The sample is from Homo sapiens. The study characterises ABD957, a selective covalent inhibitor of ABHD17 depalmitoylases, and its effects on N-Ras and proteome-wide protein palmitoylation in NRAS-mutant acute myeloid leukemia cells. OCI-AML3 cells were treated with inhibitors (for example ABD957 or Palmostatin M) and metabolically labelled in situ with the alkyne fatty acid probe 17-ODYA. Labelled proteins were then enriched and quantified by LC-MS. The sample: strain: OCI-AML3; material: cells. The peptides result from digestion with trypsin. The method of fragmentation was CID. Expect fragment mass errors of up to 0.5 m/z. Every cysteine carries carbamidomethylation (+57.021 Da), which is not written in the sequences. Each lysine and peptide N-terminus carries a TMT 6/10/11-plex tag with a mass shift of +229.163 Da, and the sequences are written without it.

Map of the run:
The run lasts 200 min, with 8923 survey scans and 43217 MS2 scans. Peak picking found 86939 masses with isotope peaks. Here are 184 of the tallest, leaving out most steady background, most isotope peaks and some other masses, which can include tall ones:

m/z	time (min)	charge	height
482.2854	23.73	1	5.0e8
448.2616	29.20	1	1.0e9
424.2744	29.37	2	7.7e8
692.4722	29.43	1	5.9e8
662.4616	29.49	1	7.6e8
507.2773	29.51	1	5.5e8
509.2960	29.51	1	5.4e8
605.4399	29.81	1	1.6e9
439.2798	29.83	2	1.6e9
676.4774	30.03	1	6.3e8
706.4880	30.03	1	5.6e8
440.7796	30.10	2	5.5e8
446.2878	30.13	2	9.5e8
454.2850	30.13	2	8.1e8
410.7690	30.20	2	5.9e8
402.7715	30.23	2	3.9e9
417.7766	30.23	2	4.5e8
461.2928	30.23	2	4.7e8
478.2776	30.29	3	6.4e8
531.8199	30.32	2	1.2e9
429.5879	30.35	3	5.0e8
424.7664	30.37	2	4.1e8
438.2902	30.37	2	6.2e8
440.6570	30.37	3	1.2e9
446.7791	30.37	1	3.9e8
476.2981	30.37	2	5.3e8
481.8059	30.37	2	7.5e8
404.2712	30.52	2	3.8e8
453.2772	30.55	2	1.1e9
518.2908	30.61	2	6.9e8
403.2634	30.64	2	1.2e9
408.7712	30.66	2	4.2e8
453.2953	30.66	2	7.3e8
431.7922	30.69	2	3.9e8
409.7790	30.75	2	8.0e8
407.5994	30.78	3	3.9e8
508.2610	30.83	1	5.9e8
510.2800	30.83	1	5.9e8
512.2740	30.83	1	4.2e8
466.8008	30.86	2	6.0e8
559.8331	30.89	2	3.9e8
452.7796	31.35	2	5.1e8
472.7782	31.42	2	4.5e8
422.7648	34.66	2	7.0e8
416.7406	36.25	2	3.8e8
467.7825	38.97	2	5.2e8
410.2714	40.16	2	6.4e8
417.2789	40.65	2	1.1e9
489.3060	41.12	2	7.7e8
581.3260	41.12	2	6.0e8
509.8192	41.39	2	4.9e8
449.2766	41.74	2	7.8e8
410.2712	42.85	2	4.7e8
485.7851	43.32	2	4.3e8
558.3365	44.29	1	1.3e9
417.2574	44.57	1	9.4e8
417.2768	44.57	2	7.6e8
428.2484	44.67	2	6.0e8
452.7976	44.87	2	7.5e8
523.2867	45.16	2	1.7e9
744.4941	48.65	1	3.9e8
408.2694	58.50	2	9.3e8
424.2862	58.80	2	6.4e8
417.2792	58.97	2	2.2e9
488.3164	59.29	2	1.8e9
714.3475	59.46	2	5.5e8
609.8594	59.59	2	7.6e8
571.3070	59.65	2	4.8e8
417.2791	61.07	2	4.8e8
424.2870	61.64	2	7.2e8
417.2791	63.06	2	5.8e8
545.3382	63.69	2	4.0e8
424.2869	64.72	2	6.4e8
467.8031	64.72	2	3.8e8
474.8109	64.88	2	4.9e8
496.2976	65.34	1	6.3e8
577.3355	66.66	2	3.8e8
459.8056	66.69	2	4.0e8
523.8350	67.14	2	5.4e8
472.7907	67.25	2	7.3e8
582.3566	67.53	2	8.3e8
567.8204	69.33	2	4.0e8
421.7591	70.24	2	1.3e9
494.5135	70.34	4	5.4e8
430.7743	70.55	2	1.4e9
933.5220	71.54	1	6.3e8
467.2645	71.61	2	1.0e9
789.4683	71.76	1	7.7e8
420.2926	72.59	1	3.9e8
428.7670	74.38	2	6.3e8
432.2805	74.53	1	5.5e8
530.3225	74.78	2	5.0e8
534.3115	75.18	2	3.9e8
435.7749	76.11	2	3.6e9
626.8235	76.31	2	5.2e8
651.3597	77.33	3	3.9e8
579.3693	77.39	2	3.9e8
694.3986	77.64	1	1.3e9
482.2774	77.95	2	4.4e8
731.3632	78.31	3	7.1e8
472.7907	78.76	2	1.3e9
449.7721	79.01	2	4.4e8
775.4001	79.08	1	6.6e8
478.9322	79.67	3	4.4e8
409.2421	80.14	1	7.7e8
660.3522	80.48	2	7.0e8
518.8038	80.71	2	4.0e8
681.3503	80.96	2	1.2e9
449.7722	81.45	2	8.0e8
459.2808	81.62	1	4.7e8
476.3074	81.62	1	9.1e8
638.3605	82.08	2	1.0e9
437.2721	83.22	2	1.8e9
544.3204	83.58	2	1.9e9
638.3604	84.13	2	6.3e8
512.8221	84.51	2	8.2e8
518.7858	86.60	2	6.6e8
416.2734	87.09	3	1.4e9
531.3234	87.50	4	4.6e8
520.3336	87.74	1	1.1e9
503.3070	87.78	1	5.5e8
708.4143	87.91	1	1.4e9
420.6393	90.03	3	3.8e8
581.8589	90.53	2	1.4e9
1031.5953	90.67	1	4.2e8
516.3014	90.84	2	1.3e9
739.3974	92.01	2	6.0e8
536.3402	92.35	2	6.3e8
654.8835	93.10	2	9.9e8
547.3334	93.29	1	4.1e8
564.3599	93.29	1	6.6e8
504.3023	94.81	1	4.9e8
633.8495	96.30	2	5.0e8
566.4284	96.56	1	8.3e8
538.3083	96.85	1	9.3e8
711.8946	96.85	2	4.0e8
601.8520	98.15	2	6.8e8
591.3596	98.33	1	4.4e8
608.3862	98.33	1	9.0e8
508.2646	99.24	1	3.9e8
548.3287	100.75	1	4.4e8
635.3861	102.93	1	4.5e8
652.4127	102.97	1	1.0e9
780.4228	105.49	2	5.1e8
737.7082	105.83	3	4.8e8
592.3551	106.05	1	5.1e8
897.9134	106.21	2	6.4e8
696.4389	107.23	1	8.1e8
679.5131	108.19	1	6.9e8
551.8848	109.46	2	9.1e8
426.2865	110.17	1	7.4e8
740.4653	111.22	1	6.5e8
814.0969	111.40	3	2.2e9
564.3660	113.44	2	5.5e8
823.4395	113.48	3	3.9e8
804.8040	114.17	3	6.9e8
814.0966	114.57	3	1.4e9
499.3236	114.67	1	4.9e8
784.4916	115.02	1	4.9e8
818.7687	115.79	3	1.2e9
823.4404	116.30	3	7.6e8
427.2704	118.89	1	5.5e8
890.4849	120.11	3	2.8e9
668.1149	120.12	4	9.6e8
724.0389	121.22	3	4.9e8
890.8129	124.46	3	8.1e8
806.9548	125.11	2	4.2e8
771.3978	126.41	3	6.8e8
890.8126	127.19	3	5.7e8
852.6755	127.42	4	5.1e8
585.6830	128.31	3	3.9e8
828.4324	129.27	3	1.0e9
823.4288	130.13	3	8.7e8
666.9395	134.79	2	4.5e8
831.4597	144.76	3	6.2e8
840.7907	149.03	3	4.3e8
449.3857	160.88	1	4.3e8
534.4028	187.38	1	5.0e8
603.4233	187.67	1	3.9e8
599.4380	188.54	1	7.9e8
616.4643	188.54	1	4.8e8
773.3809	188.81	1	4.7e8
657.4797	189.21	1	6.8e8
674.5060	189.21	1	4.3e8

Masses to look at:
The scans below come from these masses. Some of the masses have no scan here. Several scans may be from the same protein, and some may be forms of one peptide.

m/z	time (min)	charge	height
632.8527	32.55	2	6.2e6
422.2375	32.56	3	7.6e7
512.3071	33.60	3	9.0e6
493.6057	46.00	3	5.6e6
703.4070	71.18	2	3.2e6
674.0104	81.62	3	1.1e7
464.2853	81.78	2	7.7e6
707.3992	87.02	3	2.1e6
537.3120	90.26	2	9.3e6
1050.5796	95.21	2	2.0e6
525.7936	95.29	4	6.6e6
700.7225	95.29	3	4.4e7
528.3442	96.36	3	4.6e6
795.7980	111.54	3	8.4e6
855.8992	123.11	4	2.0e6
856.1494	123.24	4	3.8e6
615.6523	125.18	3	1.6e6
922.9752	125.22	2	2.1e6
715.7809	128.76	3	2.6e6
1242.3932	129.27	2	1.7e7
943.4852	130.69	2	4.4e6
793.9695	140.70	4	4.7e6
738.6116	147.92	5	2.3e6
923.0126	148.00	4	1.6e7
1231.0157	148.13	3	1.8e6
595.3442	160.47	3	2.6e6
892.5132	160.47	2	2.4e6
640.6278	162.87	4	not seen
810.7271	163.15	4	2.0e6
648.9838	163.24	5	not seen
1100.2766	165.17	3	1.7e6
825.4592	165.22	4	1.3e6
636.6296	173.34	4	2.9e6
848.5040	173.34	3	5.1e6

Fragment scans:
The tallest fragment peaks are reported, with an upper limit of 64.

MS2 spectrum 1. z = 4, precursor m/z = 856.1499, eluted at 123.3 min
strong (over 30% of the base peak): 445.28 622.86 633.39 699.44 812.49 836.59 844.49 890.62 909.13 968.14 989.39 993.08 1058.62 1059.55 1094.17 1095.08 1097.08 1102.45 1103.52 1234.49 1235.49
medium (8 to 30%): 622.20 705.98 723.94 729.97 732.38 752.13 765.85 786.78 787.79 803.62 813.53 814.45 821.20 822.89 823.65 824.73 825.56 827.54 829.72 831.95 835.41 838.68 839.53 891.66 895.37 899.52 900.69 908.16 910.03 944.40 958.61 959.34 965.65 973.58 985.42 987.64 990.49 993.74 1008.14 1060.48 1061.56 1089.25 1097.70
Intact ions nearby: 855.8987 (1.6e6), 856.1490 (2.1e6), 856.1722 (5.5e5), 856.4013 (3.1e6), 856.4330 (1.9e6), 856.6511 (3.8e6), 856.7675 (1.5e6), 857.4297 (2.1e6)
Peptide candidates:
1. TEPAALSSQEAEEVEEEGAPDYENLQELN selected as M+1 (prob. 0.60)
2. other (prob. 0.40)
Protein: Linker for activation of T-cells family member 1 (LAT, O43561), if the peptide is right
Fragment matches: y10+ (1234.49), b5+ (699.44), b6+ (812.49), b7+ (899.52), b14++ (836.59), b16++ (965.65), b18++ (1058.62), b19++ (1094.17), b14-H2O++ (827.54), b6+ M+1 (813.53), y10+ M+1 (1235.49)

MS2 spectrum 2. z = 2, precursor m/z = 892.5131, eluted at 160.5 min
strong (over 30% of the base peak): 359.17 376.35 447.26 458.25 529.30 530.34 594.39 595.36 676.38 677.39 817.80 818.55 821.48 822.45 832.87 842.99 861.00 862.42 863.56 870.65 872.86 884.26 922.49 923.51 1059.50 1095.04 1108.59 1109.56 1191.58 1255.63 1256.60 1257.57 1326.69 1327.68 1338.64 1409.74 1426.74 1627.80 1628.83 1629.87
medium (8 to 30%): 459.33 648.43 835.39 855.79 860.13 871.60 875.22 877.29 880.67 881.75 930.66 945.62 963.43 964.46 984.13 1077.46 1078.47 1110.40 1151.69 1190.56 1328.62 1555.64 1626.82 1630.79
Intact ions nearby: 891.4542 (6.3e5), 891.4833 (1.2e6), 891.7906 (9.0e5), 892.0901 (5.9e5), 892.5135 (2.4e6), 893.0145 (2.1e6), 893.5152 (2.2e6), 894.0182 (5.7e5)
Peptide candidates:
1. EVAFWTNLFAK (prob. 0.99)
Protein: Liver carboxylesterase 1 (CES1, P23141)
Fragment matches: y1+ (376.35), y2+ (447.26), y3+ (594.39), y5+ (821.48), y6+ (922.49), y7+ (1108.59), y8+ (1255.63), y9+ (1326.69), b1+ (359.17), b2+ (458.25), b3+ (529.30), b4+ (676.38), b5+ (862.42), b6+ (963.43), b7+ (1077.46), b8+ (1190.56), b7-H2O+ (1059.50), a4+ (648.43), b2+ M+1 (459.33), b4+ M+1 (677.39)

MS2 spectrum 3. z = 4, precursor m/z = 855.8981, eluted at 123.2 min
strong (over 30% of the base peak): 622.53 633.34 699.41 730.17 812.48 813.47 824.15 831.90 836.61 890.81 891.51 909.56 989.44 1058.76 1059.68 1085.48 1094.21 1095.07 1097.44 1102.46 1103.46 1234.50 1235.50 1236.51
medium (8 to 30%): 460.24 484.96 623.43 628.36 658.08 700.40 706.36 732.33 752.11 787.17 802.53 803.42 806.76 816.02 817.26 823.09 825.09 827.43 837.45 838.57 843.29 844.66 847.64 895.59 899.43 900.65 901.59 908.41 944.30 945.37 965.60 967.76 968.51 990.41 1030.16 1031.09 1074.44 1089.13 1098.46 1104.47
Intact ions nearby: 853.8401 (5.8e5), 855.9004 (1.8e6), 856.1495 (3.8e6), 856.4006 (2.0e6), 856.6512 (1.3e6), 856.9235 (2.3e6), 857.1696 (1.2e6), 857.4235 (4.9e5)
Peptide candidates:
1. TEPAALSSQEAEEVEEEGAPDYENLQELN (prob. 0.90)
Protein: Linker for activation of T-cells family member 1 (LAT, O43561)
Fragment matches: y6+ (730.17), y10+ (1234.50), b2+ (460.24), b4+ (628.36), b5+ (699.41), b6+ (812.48), b7+ (899.43), b14++ (836.61), b16++ (965.60), b17++ (1030.16), b18++ (1058.76), b19++ (1094.21), b8-H2O+ (968.51), b14-H2O++ (827.43), b6+ M+1 (813.47)

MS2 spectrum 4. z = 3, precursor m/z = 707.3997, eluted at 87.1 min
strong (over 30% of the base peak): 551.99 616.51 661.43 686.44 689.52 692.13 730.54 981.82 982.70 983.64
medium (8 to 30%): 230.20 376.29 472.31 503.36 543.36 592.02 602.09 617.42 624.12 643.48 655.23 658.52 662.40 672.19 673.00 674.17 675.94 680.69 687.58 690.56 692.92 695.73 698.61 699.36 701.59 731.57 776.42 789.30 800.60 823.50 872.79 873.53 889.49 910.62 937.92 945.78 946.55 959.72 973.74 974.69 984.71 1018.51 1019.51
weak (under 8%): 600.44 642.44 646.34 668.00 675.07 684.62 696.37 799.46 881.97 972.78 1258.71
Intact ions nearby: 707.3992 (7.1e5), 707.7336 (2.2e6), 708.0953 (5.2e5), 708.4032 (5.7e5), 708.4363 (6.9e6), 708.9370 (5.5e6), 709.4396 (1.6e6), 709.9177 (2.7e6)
Peptide candidates:
1. AGNASKDEIDS[+27.9949]AVK (prob. 0.85)
2. other (prob. 0.15)
Protein: Tryptophan--tRNA ligase, cytoplasmic (WARS1, P23381)
Fragment matches: y1+ (376.29), y4+ (661.43), y5+ (776.42), y6+ (889.49), y7+ (1018.51), y10++ (789.30), y12++ (881.97), y13++ (910.62), b3+ (472.31), b4+ (543.36), b7++ (551.99), b8++ (616.51), b9++ (673.00), b10++ (730.54), b12++ (823.50), y4-H2O+ (643.48), parent-H2O+++ (701.59), y4+ M+1 (662.40), y7+ M+1 (1019.51)

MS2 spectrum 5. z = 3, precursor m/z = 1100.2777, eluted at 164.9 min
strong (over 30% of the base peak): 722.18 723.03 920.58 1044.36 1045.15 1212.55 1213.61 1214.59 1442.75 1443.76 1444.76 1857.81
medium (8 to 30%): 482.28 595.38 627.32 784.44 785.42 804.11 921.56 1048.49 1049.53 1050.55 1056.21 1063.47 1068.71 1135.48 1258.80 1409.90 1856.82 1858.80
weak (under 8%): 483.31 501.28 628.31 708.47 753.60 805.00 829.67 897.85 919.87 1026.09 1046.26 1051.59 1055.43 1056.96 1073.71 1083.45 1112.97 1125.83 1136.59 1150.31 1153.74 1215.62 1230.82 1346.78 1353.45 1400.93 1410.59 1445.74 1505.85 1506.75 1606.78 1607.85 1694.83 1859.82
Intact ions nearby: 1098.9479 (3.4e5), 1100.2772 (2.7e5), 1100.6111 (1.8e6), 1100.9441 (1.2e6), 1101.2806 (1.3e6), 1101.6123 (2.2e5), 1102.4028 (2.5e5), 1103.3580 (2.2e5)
Peptide candidates:
1. TVAPWPPAYPPVTSYPPLSQPDLLPIPR (prob. 0.90)
Protein: Linker for activation of T-cells family member 1 (LAT, O43561)
Fragment matches: y4+ (482.28), y5+ (595.38), y6+ (708.47), y8+ (920.58), y9+ (1048.49), y10+ (1135.48), y13+ (1442.75), y19++ (1044.36), b3+ (501.28), b5+ (784.44), b8+ (1049.53), b9+ (1212.55), b12+ (1505.85), b13+ (1606.78), b15+ (1856.82), b17++ (1026.09), b15-H2O++ (919.87), b18-H2O++ (1073.71), y8+ M+1 (921.56), b8+ M+1 (1050.55), y10+ M+1 (1136.59), b12+ M+1 (1506.75), b13+ M+1 (1607.85)

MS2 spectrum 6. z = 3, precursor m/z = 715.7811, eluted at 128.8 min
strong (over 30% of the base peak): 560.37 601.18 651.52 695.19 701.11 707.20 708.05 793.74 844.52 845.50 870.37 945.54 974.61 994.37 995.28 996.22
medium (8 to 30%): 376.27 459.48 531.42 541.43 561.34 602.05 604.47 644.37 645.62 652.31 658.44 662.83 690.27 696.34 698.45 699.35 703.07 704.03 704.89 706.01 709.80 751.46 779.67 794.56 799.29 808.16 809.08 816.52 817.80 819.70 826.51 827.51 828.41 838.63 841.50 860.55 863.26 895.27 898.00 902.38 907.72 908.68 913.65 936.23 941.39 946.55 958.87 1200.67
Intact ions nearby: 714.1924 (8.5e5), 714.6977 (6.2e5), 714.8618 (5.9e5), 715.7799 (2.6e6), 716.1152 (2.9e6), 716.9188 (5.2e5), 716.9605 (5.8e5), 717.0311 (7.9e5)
Peptide candidates:
1. TSIISLTPWKPSK (prob. 0.99)
Protein: Protein EVI2B (EVI2B, P34910)
Fragment matches: y1+ (376.27), y3+ (560.37), y4++ (459.48), y6+ (1200.67), y6++ (601.18), y7++ (651.52), y9++ (751.46), y10++ (808.16), b3+ (531.42), b4+ (644.37), b6+ (844.52), b7+ (945.54), b10++ (793.74), parent-H2O+++ (709.80), y3+ M+1 (561.34), b7+ M+1 (946.55)

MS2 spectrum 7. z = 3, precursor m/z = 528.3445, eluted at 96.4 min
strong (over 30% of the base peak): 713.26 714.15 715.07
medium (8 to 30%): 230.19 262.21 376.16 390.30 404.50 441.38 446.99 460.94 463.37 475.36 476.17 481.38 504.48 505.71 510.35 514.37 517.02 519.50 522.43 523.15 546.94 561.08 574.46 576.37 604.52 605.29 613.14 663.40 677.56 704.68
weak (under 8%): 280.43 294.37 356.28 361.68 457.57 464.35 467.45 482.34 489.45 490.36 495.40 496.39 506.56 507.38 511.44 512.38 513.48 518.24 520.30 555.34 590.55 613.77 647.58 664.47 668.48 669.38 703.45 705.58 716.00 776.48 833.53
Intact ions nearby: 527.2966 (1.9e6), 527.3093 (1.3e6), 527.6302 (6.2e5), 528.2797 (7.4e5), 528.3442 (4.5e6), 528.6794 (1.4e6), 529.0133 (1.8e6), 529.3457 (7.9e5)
Peptide candidates:
1. KGYLSLSK (prob. 0.99)
Protein: Phosphatidylserine lipase ABHD16A (ABHD16A, O95870)
Fragment matches: y1+ (376.16), y2+ (463.37), y3+ (576.37), y4+ (663.40), y5+ (776.48), b3++ (404.50), b4++ (460.94), b5++ (504.48), b6++ (561.08), b7++ (604.52), parent-H2O+++ (522.43), y2+ M+1 (464.35), y4+ M+1 (664.47)

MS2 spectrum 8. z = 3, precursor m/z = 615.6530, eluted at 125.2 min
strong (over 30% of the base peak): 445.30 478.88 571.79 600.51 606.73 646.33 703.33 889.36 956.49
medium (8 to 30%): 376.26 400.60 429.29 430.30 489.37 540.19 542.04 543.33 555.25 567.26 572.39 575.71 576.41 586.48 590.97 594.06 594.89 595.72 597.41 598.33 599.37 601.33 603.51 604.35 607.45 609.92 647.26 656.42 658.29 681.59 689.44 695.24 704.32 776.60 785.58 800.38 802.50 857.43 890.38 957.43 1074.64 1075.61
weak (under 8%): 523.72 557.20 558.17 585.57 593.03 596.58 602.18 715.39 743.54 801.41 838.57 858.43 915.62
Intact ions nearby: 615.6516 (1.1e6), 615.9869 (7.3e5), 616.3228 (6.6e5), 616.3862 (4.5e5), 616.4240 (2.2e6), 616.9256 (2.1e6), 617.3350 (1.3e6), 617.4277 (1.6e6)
Peptide candidates:
1. GAQAGWGVWGPSWTR (prob. 0.90)
Protein: Linker for activation of T-cells family member 1 (LAT, O43561)
Fragment matches: y5+ (646.33), y6+ (703.33), y7+ (889.36), y7++ (445.30), y9++ (523.72), b4+ (557.20), b6+ (800.38), b7+ (857.43), b7++ (429.29), b8+ (956.49), b8++ (478.88), b9++ (571.79), b10++ (600.51), b13++ (785.58), parent-H2O+++ (609.92), y5+ M+1 (647.26), y6+ M+1 (704.32), b7+ M+1 (858.43), y7+ M+1 (890.38), b8+ M+1 (957.43)

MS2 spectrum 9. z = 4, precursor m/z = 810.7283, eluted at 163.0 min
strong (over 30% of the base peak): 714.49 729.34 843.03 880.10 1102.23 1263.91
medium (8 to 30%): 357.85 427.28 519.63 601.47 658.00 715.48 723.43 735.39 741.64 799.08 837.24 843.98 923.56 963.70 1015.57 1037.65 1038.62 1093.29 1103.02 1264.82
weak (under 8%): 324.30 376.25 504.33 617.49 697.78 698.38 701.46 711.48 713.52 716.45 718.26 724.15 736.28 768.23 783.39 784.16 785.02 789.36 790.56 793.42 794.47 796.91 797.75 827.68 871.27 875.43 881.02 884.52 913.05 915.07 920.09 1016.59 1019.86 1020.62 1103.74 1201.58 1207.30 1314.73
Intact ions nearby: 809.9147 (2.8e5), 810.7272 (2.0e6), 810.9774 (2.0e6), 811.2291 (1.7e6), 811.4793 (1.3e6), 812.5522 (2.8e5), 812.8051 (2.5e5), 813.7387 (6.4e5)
Peptide candidates:
1. LQQLTAMWLSDNQSKPLIPLQK (prob. 0.99)
Protein: Erbin (ERBIN, Q96RT1)
Fragment matches: y1+ (376.25), y2+ (504.33), y3+ (617.49), y4+ (714.49), y4++ (357.85), y5+ (827.68), y7+ (1037.65), y7++ (519.63), y9++ (741.64), y12++ (920.09), y13++ (963.70), b6+ (884.52), b7+ (1015.57), b8+ (1201.58), b8++ (601.47), b9+ (1314.73), b9++ (658.00), b13++ (880.10), b15++ (1102.23), b17++ (1207.30), b18++ (1263.91), b15-H2O++ (1093.29), b14++ or y6-NH3+ (923.56), y4+ M+1 (715.48), b7+ M+1 (1016.59), y7+ M+1 (1038.62)

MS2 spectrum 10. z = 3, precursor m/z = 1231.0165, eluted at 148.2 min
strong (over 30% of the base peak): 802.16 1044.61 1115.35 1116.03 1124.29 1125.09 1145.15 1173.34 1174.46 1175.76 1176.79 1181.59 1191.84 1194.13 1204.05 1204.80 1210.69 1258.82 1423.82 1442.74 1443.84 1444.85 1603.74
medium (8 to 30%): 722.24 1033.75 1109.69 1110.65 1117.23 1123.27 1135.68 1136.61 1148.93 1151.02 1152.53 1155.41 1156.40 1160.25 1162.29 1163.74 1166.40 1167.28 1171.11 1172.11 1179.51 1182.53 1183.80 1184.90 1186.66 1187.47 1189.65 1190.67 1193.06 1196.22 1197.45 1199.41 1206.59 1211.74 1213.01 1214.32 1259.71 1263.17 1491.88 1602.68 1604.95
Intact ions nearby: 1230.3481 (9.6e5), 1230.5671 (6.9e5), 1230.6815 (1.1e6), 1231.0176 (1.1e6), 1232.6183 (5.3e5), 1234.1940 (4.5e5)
Peptide candidates: no confident match

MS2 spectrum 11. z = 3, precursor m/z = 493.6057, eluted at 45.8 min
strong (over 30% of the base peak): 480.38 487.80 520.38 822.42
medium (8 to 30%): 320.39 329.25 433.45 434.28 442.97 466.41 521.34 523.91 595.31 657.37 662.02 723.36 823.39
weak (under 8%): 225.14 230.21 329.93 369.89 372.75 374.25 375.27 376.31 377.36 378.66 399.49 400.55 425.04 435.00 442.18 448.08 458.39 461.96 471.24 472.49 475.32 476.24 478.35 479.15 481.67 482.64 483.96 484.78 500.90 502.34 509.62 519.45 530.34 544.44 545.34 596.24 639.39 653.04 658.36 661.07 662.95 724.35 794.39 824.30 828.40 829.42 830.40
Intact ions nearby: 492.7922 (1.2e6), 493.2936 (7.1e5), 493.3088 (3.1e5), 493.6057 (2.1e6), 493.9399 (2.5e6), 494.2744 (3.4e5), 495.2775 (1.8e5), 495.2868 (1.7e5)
Peptide candidates:
1. SYDQVHSGK (prob. 0.99)
Protein: Peroxisomal acyl-coenzyme A oxidase 1 (ACOX1, Q15067)
Fragment matches: y1+ (376.31), y2+ (433.45), y3+ (520.38), y4+ (657.37), y4++ (329.25), y6++ (442.97), b3+ (595.31), b4+ (723.36), b5+ (822.42), b7++ (523.91), y3-H2O+ (502.34), y4-H2O++ (320.39), b6++ or b2+ (480.38), parent-H2O+++ (487.80), y3+ M+1 (521.34), b3+ M+1 (596.24), y4+ M+1 (658.36), b4+ M+1 (724.35), b5+ M+1 (823.39)

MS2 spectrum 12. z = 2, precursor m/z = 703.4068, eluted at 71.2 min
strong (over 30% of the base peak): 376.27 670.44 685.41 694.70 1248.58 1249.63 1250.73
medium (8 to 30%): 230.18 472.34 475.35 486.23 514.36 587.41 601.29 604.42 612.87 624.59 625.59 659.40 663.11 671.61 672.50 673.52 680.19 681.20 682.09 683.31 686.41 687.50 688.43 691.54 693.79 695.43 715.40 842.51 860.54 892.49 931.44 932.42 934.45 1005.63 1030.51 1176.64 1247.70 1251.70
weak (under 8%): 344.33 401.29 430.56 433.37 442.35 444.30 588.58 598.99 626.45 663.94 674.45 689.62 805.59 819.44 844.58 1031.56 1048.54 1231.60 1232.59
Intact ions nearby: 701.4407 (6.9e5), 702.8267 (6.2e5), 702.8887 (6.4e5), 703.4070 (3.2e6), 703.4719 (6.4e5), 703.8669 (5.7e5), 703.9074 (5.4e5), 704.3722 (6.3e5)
Peptide candidates:
1. GNLSNSEVK (prob. 0.99)
Protein: Tumor necrosis factor alpha-induced protein 2 (TNFAIP2, Q03169)
Fragment matches: y1+ (376.27), y2+ (475.35), y3+ (604.42), y4+ (691.54), y5+ (805.59), y6+ (892.49), y7+ (1005.63), b2+ (401.29), b3+ (514.36), b4+ (601.29), b5+ (715.40), b7+ (931.44), b8+ (1030.51), y3-NH3+ (587.41), a3+ (486.23), parent-H2O++ (694.70), b7+ M+1 (932.42), b8+ M+1 (1031.56)

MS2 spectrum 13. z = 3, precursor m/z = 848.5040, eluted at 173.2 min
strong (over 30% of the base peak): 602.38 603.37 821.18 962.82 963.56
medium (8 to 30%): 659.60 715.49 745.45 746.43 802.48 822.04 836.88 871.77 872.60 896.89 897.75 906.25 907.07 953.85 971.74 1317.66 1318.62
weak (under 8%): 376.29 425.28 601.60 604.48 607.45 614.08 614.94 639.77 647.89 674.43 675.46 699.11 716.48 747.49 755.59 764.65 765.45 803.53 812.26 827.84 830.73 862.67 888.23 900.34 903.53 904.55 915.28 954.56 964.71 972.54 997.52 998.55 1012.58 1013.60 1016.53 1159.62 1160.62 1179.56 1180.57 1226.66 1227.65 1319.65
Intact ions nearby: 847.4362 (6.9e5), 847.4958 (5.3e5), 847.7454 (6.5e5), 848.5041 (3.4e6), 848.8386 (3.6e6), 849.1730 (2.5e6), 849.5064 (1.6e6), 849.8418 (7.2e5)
Peptide candidates:
1. VMTIAPGLFGTPLLTSLPEK (prob. 0.99)
Protein: 3-hydroxyacyl-CoA dehydrogenase type-2 (HSD17B10, Q99714)
Fragment matches: y1+ (376.29), y3+ (602.38), y4+ (715.49), y5+ (802.48), y6+ (903.53), y7+ (1016.53), y9+ (1226.66), b4+ (674.43), b5+ (745.45), b8+ (1012.58), b9+ (1159.62), b11+ (1317.66), b11++ (659.60), b14++ (821.18), b15++ (871.77), b17++ (971.74), b16-H2O++ (906.25), b17-H2O++ (962.82), y3+ M+1 (603.37), b4+ M+1 (675.46), y4+ M+1 (716.48), b5+ M+1 (746.43), y5+ M+1 (803.53), b8+ M+1 (1013.60), b9+ M+1 (1160.62), y9+ M+1 (1227.65), b11+ M+1 (1318.62)

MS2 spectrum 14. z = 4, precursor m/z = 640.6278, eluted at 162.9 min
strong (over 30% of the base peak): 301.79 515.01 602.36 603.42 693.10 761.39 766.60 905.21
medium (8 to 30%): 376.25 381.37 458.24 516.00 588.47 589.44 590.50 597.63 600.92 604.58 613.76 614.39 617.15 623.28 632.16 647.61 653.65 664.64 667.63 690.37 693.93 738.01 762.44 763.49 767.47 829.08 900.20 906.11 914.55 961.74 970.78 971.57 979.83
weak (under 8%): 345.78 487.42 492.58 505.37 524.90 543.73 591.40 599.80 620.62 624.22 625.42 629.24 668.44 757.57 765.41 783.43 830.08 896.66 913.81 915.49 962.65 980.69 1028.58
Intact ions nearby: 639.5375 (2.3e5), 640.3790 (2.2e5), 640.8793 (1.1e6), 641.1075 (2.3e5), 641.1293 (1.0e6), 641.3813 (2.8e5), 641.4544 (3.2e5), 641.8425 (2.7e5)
Against scan 13, the neutral mass is about 15.99 Da heavier. The peaks in common include that scan's y1+ and y3+. Moved by the same mass, divided by the ion's charge: that scan's b4+ to 690.37, b5+ to 761.39, b8+ to 1028.58, b11++ to 667.63, b14++ to 829.08.
Peptide candidates:
1. VM[+15.9949]TIAPGLFGTPLLTSLPEK (prob. 0.99)
Protein: 3-hydroxyacyl-CoA dehydrogenase type-2 (HSD17B10, Q99714)
Fragment matches: y1+ (376.25), y2+ (505.37), y3+ (602.36), y3++ (301.79), y10++ (664.64), y11++ (693.10), y12++ (766.60), y15++ (900.20), b4+ (690.37), b5+ (761.39), b8+ (1028.58), b8++ (515.01), b10++ (617.15), b11++ (667.63), b14++ (829.08), b17++ (979.83), y2-H2O+ (487.42), y12-H2O++ (757.57), b17-H2O++ (970.78), b2-H2O+ or b7++ (458.24), y3+ M+1 (603.42), b5+ M+1 (762.44)

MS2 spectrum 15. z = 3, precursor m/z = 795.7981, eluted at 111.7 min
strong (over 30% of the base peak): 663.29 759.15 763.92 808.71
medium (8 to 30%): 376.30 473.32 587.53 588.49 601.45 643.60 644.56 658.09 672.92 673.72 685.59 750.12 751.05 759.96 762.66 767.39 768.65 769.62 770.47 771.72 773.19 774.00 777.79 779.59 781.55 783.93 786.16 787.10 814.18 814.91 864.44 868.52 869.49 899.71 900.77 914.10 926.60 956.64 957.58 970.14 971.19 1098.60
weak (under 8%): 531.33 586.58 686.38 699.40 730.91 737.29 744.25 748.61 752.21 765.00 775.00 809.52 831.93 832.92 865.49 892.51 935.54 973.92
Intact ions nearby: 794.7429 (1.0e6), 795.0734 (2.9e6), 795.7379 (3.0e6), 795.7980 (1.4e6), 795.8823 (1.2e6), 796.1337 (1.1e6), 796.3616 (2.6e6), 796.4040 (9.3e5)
Peptide candidates:
1. GSPLRFDGRVVLVTGAGAGLGR selected as M+1 (prob. 0.45)
2. other (prob. 0.55)
Protein: Peroxisomal multifunctional enzyme type 2 (HSD17B4, P51659), if the peptide is right
Fragment matches: y8+ (658.09), y9+ (759.15), y14++ (663.29), y18++ (900.77), b12++ (763.92), b17++ (956.64), y9+ M+1 (759.96)

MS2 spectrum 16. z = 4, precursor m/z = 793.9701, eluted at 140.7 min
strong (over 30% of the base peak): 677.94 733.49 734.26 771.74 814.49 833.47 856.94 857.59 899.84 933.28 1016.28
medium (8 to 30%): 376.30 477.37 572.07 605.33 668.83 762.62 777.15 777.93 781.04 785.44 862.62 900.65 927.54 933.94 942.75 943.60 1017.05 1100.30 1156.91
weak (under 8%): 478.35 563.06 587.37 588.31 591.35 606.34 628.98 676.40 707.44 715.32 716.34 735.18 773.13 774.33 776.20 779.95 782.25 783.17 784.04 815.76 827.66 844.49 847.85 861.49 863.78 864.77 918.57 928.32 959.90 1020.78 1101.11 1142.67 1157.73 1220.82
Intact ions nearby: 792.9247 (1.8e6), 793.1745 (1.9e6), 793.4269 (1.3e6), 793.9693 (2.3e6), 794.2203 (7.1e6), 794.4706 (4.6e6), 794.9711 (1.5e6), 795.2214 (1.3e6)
Peptide candidates:
1. IGYPKPALLHSTFFPALQGAQTK (prob. 0.99)
Protein: Tryptophan--tRNA ligase, cytoplasmic (WARS1, P23381)
Fragment matches: y1+ (376.30), y2+ (477.37), y3+ (605.33), y4+ (676.40), y5+ (733.49), y6+ (861.49), y9+ (1142.67), y9++ (572.07), b13++ (942.75), b14++ (1016.28), b14+++ (677.94), b16++ (1100.30), b17++ (1156.91), b17+++ (771.74), b18++ (1220.82), b18+++ (814.49), b19+++ (833.47), b20+++ (856.94), b21+++ (899.84), b22+++ (933.28), y3-H2O+ (587.37), y6-NH3+ (844.49), y2+ M+1 (478.35), y3+ M+1 (606.34)

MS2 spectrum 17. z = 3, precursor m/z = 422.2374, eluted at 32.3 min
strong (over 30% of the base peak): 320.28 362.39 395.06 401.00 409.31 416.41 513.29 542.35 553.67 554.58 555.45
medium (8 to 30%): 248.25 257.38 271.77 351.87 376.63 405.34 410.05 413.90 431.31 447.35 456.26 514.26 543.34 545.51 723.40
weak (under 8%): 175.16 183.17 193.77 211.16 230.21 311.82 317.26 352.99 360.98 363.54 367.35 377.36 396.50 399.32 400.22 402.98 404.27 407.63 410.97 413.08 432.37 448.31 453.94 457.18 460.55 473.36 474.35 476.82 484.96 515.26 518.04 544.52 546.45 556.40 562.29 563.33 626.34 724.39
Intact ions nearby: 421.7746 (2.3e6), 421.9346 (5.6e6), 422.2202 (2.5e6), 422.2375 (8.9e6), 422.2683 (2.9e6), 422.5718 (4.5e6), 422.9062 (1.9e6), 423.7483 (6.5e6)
Peptide candidates:
1. SPQPLGGSHR (prob. 0.99)
Protein: Linker for activation of T-cells family member 1 (LAT, O43561)
Fragment matches: y1+ (175.16), y3+ (399.32), y4+ (456.26), y5+ (513.29), y5++ (257.38), y6+ (626.34), y7+ (723.40), y7++ (362.39), b1+ (317.26), b3+ (542.35), b3++ (271.77), b5++ (376.63), b6++ (405.34), y5-H2O++ (248.25), parent-H2O+++ (416.41), y4+ M+1 (457.18), y5+ M+1 (514.26), b3+ M+1 (543.34), y7+ M+1 (724.39)

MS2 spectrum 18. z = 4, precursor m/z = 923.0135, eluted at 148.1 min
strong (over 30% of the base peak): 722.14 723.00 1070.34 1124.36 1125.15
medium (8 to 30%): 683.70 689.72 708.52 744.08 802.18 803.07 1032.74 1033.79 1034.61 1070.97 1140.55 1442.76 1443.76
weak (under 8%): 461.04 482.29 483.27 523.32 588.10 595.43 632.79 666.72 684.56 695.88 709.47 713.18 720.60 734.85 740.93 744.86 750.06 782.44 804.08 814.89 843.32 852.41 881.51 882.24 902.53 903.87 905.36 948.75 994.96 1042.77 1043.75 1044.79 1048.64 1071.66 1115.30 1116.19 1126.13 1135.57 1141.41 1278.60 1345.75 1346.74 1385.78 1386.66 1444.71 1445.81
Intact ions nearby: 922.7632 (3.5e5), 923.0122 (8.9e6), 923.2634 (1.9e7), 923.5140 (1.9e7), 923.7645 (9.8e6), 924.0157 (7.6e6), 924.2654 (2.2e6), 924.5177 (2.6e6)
Compared with scan 5, the neutral mass is about 390.21 Da heavier. The peaks in common include that scan's y4+, y5+, y6+, y9+, y10+ and y13+.
Peptide candidates:
1. RPHTVAPWPPAYPPVTSYPPLSQPDLLPIPR (prob. 0.99)
Protein: Linker for activation of T-cells family member 1 (LAT, O43561)
Fragment matches: y4+ (482.29), y5+ (595.43), y6+ (708.52), y9+ (1048.64), y10+ (1135.57), y12+ (1345.75), y13+ (1442.76), y13++ (722.14), b11++ (720.60), b12++ (802.18), b15++ (948.75), b17++ (1042.77), b18++ (1124.36), b27+++ (1070.34), y8-H2O+ (902.53), b17-H2O++ (1033.79), y6+ M+1 (709.47), y12+ M+1 (1346.74)

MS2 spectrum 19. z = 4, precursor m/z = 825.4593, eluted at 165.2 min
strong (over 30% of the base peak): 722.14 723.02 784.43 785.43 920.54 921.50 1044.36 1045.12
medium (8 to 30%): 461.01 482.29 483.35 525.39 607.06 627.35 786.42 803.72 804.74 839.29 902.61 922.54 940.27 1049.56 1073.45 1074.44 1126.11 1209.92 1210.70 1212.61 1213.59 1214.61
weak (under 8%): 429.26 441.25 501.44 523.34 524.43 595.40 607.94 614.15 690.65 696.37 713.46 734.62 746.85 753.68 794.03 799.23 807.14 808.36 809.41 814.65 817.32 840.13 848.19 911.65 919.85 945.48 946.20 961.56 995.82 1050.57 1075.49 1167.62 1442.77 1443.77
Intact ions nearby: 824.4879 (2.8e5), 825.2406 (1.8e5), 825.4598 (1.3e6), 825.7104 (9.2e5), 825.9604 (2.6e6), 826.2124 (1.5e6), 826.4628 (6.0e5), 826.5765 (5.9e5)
The same neutral mass as scan 5, at another charge and at about the same time. Shared peaks include that scan's b5+, b8+, b9+, y4+, y5+, y8+, y13+ and y19++.
Peptide candidates:
1. TVAPWPPAYPPVTSYPPLSQPDLLPIPR (prob. 0.90)
Protein: Linker for activation of T-cells family member 1 (LAT, O43561)
Fragment matches: y4+ (482.29), y5+ (595.40), y8+ (920.54), y8++ (461.01), y13+ (1442.77), y13++ (722.14), y14++ (803.72), y18++ (995.82), y19++ (1044.36), y22++ (1209.92), b3+ (501.44), b5+ (784.43), b8+ (1049.56), b9+ (1212.61), b9++ (607.06), y8-H2O+ (902.61), b19++ or y20++ (1126.11), y8+ M+1 (921.50), b8+ M+1 (1050.57)

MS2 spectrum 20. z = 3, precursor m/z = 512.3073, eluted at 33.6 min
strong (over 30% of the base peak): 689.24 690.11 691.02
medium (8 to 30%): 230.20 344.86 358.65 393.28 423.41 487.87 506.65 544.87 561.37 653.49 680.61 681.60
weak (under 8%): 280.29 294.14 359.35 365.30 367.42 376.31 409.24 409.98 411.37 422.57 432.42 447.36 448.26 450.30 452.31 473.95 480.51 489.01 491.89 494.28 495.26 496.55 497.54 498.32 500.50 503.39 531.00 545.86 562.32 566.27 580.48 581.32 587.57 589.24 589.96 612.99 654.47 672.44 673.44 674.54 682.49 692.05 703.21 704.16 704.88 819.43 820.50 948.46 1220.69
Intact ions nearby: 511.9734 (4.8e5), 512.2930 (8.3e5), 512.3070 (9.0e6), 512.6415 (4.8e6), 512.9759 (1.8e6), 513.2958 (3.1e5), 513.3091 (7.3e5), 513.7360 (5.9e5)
Peptide candidates:
1. KEEENAK (prob. 0.99)
Protein: Solute carrier family 2, facilitated glucose transporter member 3 (SLC2A3, P11169)
Fragment matches: y1+ (376.31), y2+ (447.36), y3+ (561.37), y5+ (819.43), y6+ (948.46), b2++ (358.65), b3++ (423.41), b4++ (487.87), b5++ (544.87), b6++ (580.48), y4-H2O+ (672.44), parent-H2O+++ (506.65), y2+ M+1 (448.26), y3+ M+1 (562.32), y5+ M+1 (820.50)

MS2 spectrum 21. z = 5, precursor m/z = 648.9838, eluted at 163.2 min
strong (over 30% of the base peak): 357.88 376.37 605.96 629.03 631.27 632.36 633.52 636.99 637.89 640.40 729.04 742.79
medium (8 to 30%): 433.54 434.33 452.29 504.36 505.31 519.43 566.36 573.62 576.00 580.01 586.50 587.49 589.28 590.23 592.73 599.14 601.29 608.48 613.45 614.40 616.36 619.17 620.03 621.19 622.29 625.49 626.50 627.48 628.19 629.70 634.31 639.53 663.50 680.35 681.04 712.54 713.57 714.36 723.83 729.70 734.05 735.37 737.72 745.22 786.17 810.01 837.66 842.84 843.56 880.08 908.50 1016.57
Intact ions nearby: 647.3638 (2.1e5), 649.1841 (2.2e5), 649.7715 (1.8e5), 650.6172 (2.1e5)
Peptide candidates:
1. LQQLTAMWLSDNQSKPLIPLQK selected as M+1 (prob. 0.99)
Protein: Erbin (ERBIN, Q96RT1)
Fragment matches: y1+ (376.37), y2+ (504.36), y4+ (714.36), y4++ (357.88), y15+++ (742.79), b4+ (712.54), b13++ (880.08)

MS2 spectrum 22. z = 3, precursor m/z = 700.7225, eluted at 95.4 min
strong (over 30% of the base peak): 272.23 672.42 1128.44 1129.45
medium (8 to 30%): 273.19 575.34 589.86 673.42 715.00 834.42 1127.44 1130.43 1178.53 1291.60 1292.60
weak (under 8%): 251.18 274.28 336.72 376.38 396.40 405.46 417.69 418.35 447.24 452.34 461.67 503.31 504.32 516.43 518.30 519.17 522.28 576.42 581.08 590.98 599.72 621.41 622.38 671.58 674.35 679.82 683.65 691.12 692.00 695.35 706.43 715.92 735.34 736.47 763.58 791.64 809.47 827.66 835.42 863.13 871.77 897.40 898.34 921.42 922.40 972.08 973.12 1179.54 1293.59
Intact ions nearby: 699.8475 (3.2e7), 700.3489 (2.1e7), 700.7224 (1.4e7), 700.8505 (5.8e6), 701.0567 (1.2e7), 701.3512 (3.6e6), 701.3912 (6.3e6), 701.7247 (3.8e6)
Peptide candidates:
1. EYVNVSQELHPGAAK (prob. 0.99)
Protein: Linker for activation of T-cells family member 1 (LAT, O43561)
Fragment matches: y1+ (376.38), y2+ (447.24), y3+ (518.30), y4+ (575.34), y5+ (672.42), y5++ (336.72), y6+ (809.47), b2+ (522.28), b3+ (621.41), b4+ (735.34), b5+ (834.42), b6+ (921.42), b8+ (1178.53), b8++ (589.86), b9+ (1291.60), b10++ (715.00), b11++ (763.58), y4+ M+1 (576.42), y5+ M+1 (673.42), b4+ M+1 (736.47), b5+ M+1 (835.42), b9+ M+1 (1292.60)

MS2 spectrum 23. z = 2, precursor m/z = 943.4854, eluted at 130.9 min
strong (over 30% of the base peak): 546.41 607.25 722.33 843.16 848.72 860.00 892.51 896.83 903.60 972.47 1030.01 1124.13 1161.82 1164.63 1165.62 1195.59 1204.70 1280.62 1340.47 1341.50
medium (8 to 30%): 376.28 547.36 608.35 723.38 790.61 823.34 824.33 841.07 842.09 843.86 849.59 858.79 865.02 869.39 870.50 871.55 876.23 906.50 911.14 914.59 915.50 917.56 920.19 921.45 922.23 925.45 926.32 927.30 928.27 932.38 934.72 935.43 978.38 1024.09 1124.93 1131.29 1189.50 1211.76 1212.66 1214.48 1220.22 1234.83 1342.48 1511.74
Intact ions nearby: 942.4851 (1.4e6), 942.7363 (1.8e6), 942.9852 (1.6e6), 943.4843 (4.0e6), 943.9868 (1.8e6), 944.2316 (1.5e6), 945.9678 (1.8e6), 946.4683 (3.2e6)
Peptide candidates:
1. DFDDFNLEDAVK (prob. 0.70)
2. other (prob. 0.30)
Protein: CD99 antigen-like protein 2 (CD99L2, Q8TCZ2), if the peptide is right
Fragment matches: y1+ (376.28), y3+ (546.41), y6+ (903.60), y8+ (1164.63), b3+ (607.25), b4+ (722.33), b5+ (869.39), b9+ (1340.47), parent-H2O++ (934.72), b4+ M+1 (723.38)

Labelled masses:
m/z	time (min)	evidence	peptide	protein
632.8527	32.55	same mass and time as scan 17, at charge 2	SPQPLGGSHR	LAT
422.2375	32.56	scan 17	SPQPLGGSHR	LAT
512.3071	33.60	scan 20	KEEENAK	SLC2A3
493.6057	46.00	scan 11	SYDQVHSGK	ACOX1
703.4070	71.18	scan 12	GNLSNSEVK	TNFAIP2
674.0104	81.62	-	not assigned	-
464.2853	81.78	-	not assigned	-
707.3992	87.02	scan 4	AGNASKDEIDS[+27.9949]AVK	WARS1
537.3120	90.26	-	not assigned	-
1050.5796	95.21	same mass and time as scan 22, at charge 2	EYVNVSQELHPGAAK	LAT
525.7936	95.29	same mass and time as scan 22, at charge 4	EYVNVSQELHPGAAK	LAT
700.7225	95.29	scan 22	EYVNVSQELHPGAAK	LAT
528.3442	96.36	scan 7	KGYLSLSK	ABHD16A
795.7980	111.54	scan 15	GSPLRFDGRVVLVTGAGAGLGR selected as M+1 (only a guess)	HSD17B4, if the peptide is right
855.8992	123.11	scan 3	TEPAALSSQEAEEVEEEGAPDYENLQELN	LAT
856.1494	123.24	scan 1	TEPAALSSQEAEEVEEEGAPDYENLQELN selected as M+1 (uncertain)	LAT, if the peptide is right
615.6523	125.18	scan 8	GAQAGWGVWGPSWTR	LAT
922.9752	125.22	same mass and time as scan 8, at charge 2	GAQAGWGVWGPSWTR	LAT
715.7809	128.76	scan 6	TSIISLTPWKPSK	EVI2B
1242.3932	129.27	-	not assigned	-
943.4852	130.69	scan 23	DFDDFNLEDAVK (uncertain)	CD99L2, if the peptide is right
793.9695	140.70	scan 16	IGYPKPALLHSTFFPALQGAQTK	WARS1
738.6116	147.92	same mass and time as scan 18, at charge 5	RPHTVAPWPPAYPPVTSYPPLSQPDLLPIPR	LAT
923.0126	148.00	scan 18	RPHTVAPWPPAYPPVTSYPPLSQPDLLPIPR	LAT
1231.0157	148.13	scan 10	not assigned	-
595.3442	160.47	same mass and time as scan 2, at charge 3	EVAFWTNLFAK	CES1
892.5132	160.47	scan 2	EVAFWTNLFAK	CES1
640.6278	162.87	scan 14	VM[+15.9949]TIAPGLFGTPLLTSLPEK	HSD17B10
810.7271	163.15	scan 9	LQQLTAMWLSDNQSKPLIPLQK	ERBIN
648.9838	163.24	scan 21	LQQLTAMWLSDNQSKPLIPLQK selected as M+1	ERBIN
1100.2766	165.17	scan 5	TVAPWPPAYPPVTSYPPLSQPDLLPIPR	LAT
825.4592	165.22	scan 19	TVAPWPPAYPPVTSYPPLSQPDLLPIPR	LAT
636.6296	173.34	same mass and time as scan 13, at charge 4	VMTIAPGLFGTPLLTSLPEK	HSD17B10
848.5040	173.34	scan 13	VMTIAPGLFGTPLLTSLPEK	HSD17B10

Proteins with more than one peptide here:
- Scans 3, 5, 8, 17, 18, 19 and 22: 6 peptides of Linker for activation of T-cells family member 1 (LAT, O43561). These scans cover residues 53-93, 120-134 and 219-262 of its 262 residues. Scan 1 may belong here too.
- Scans 4 and 16: 2 peptides of Tryptophan--tRNA ligase, cytoplasmic (WARS1, P23381). These scans cover residues 28-41 and 327-349 of its 471 residues.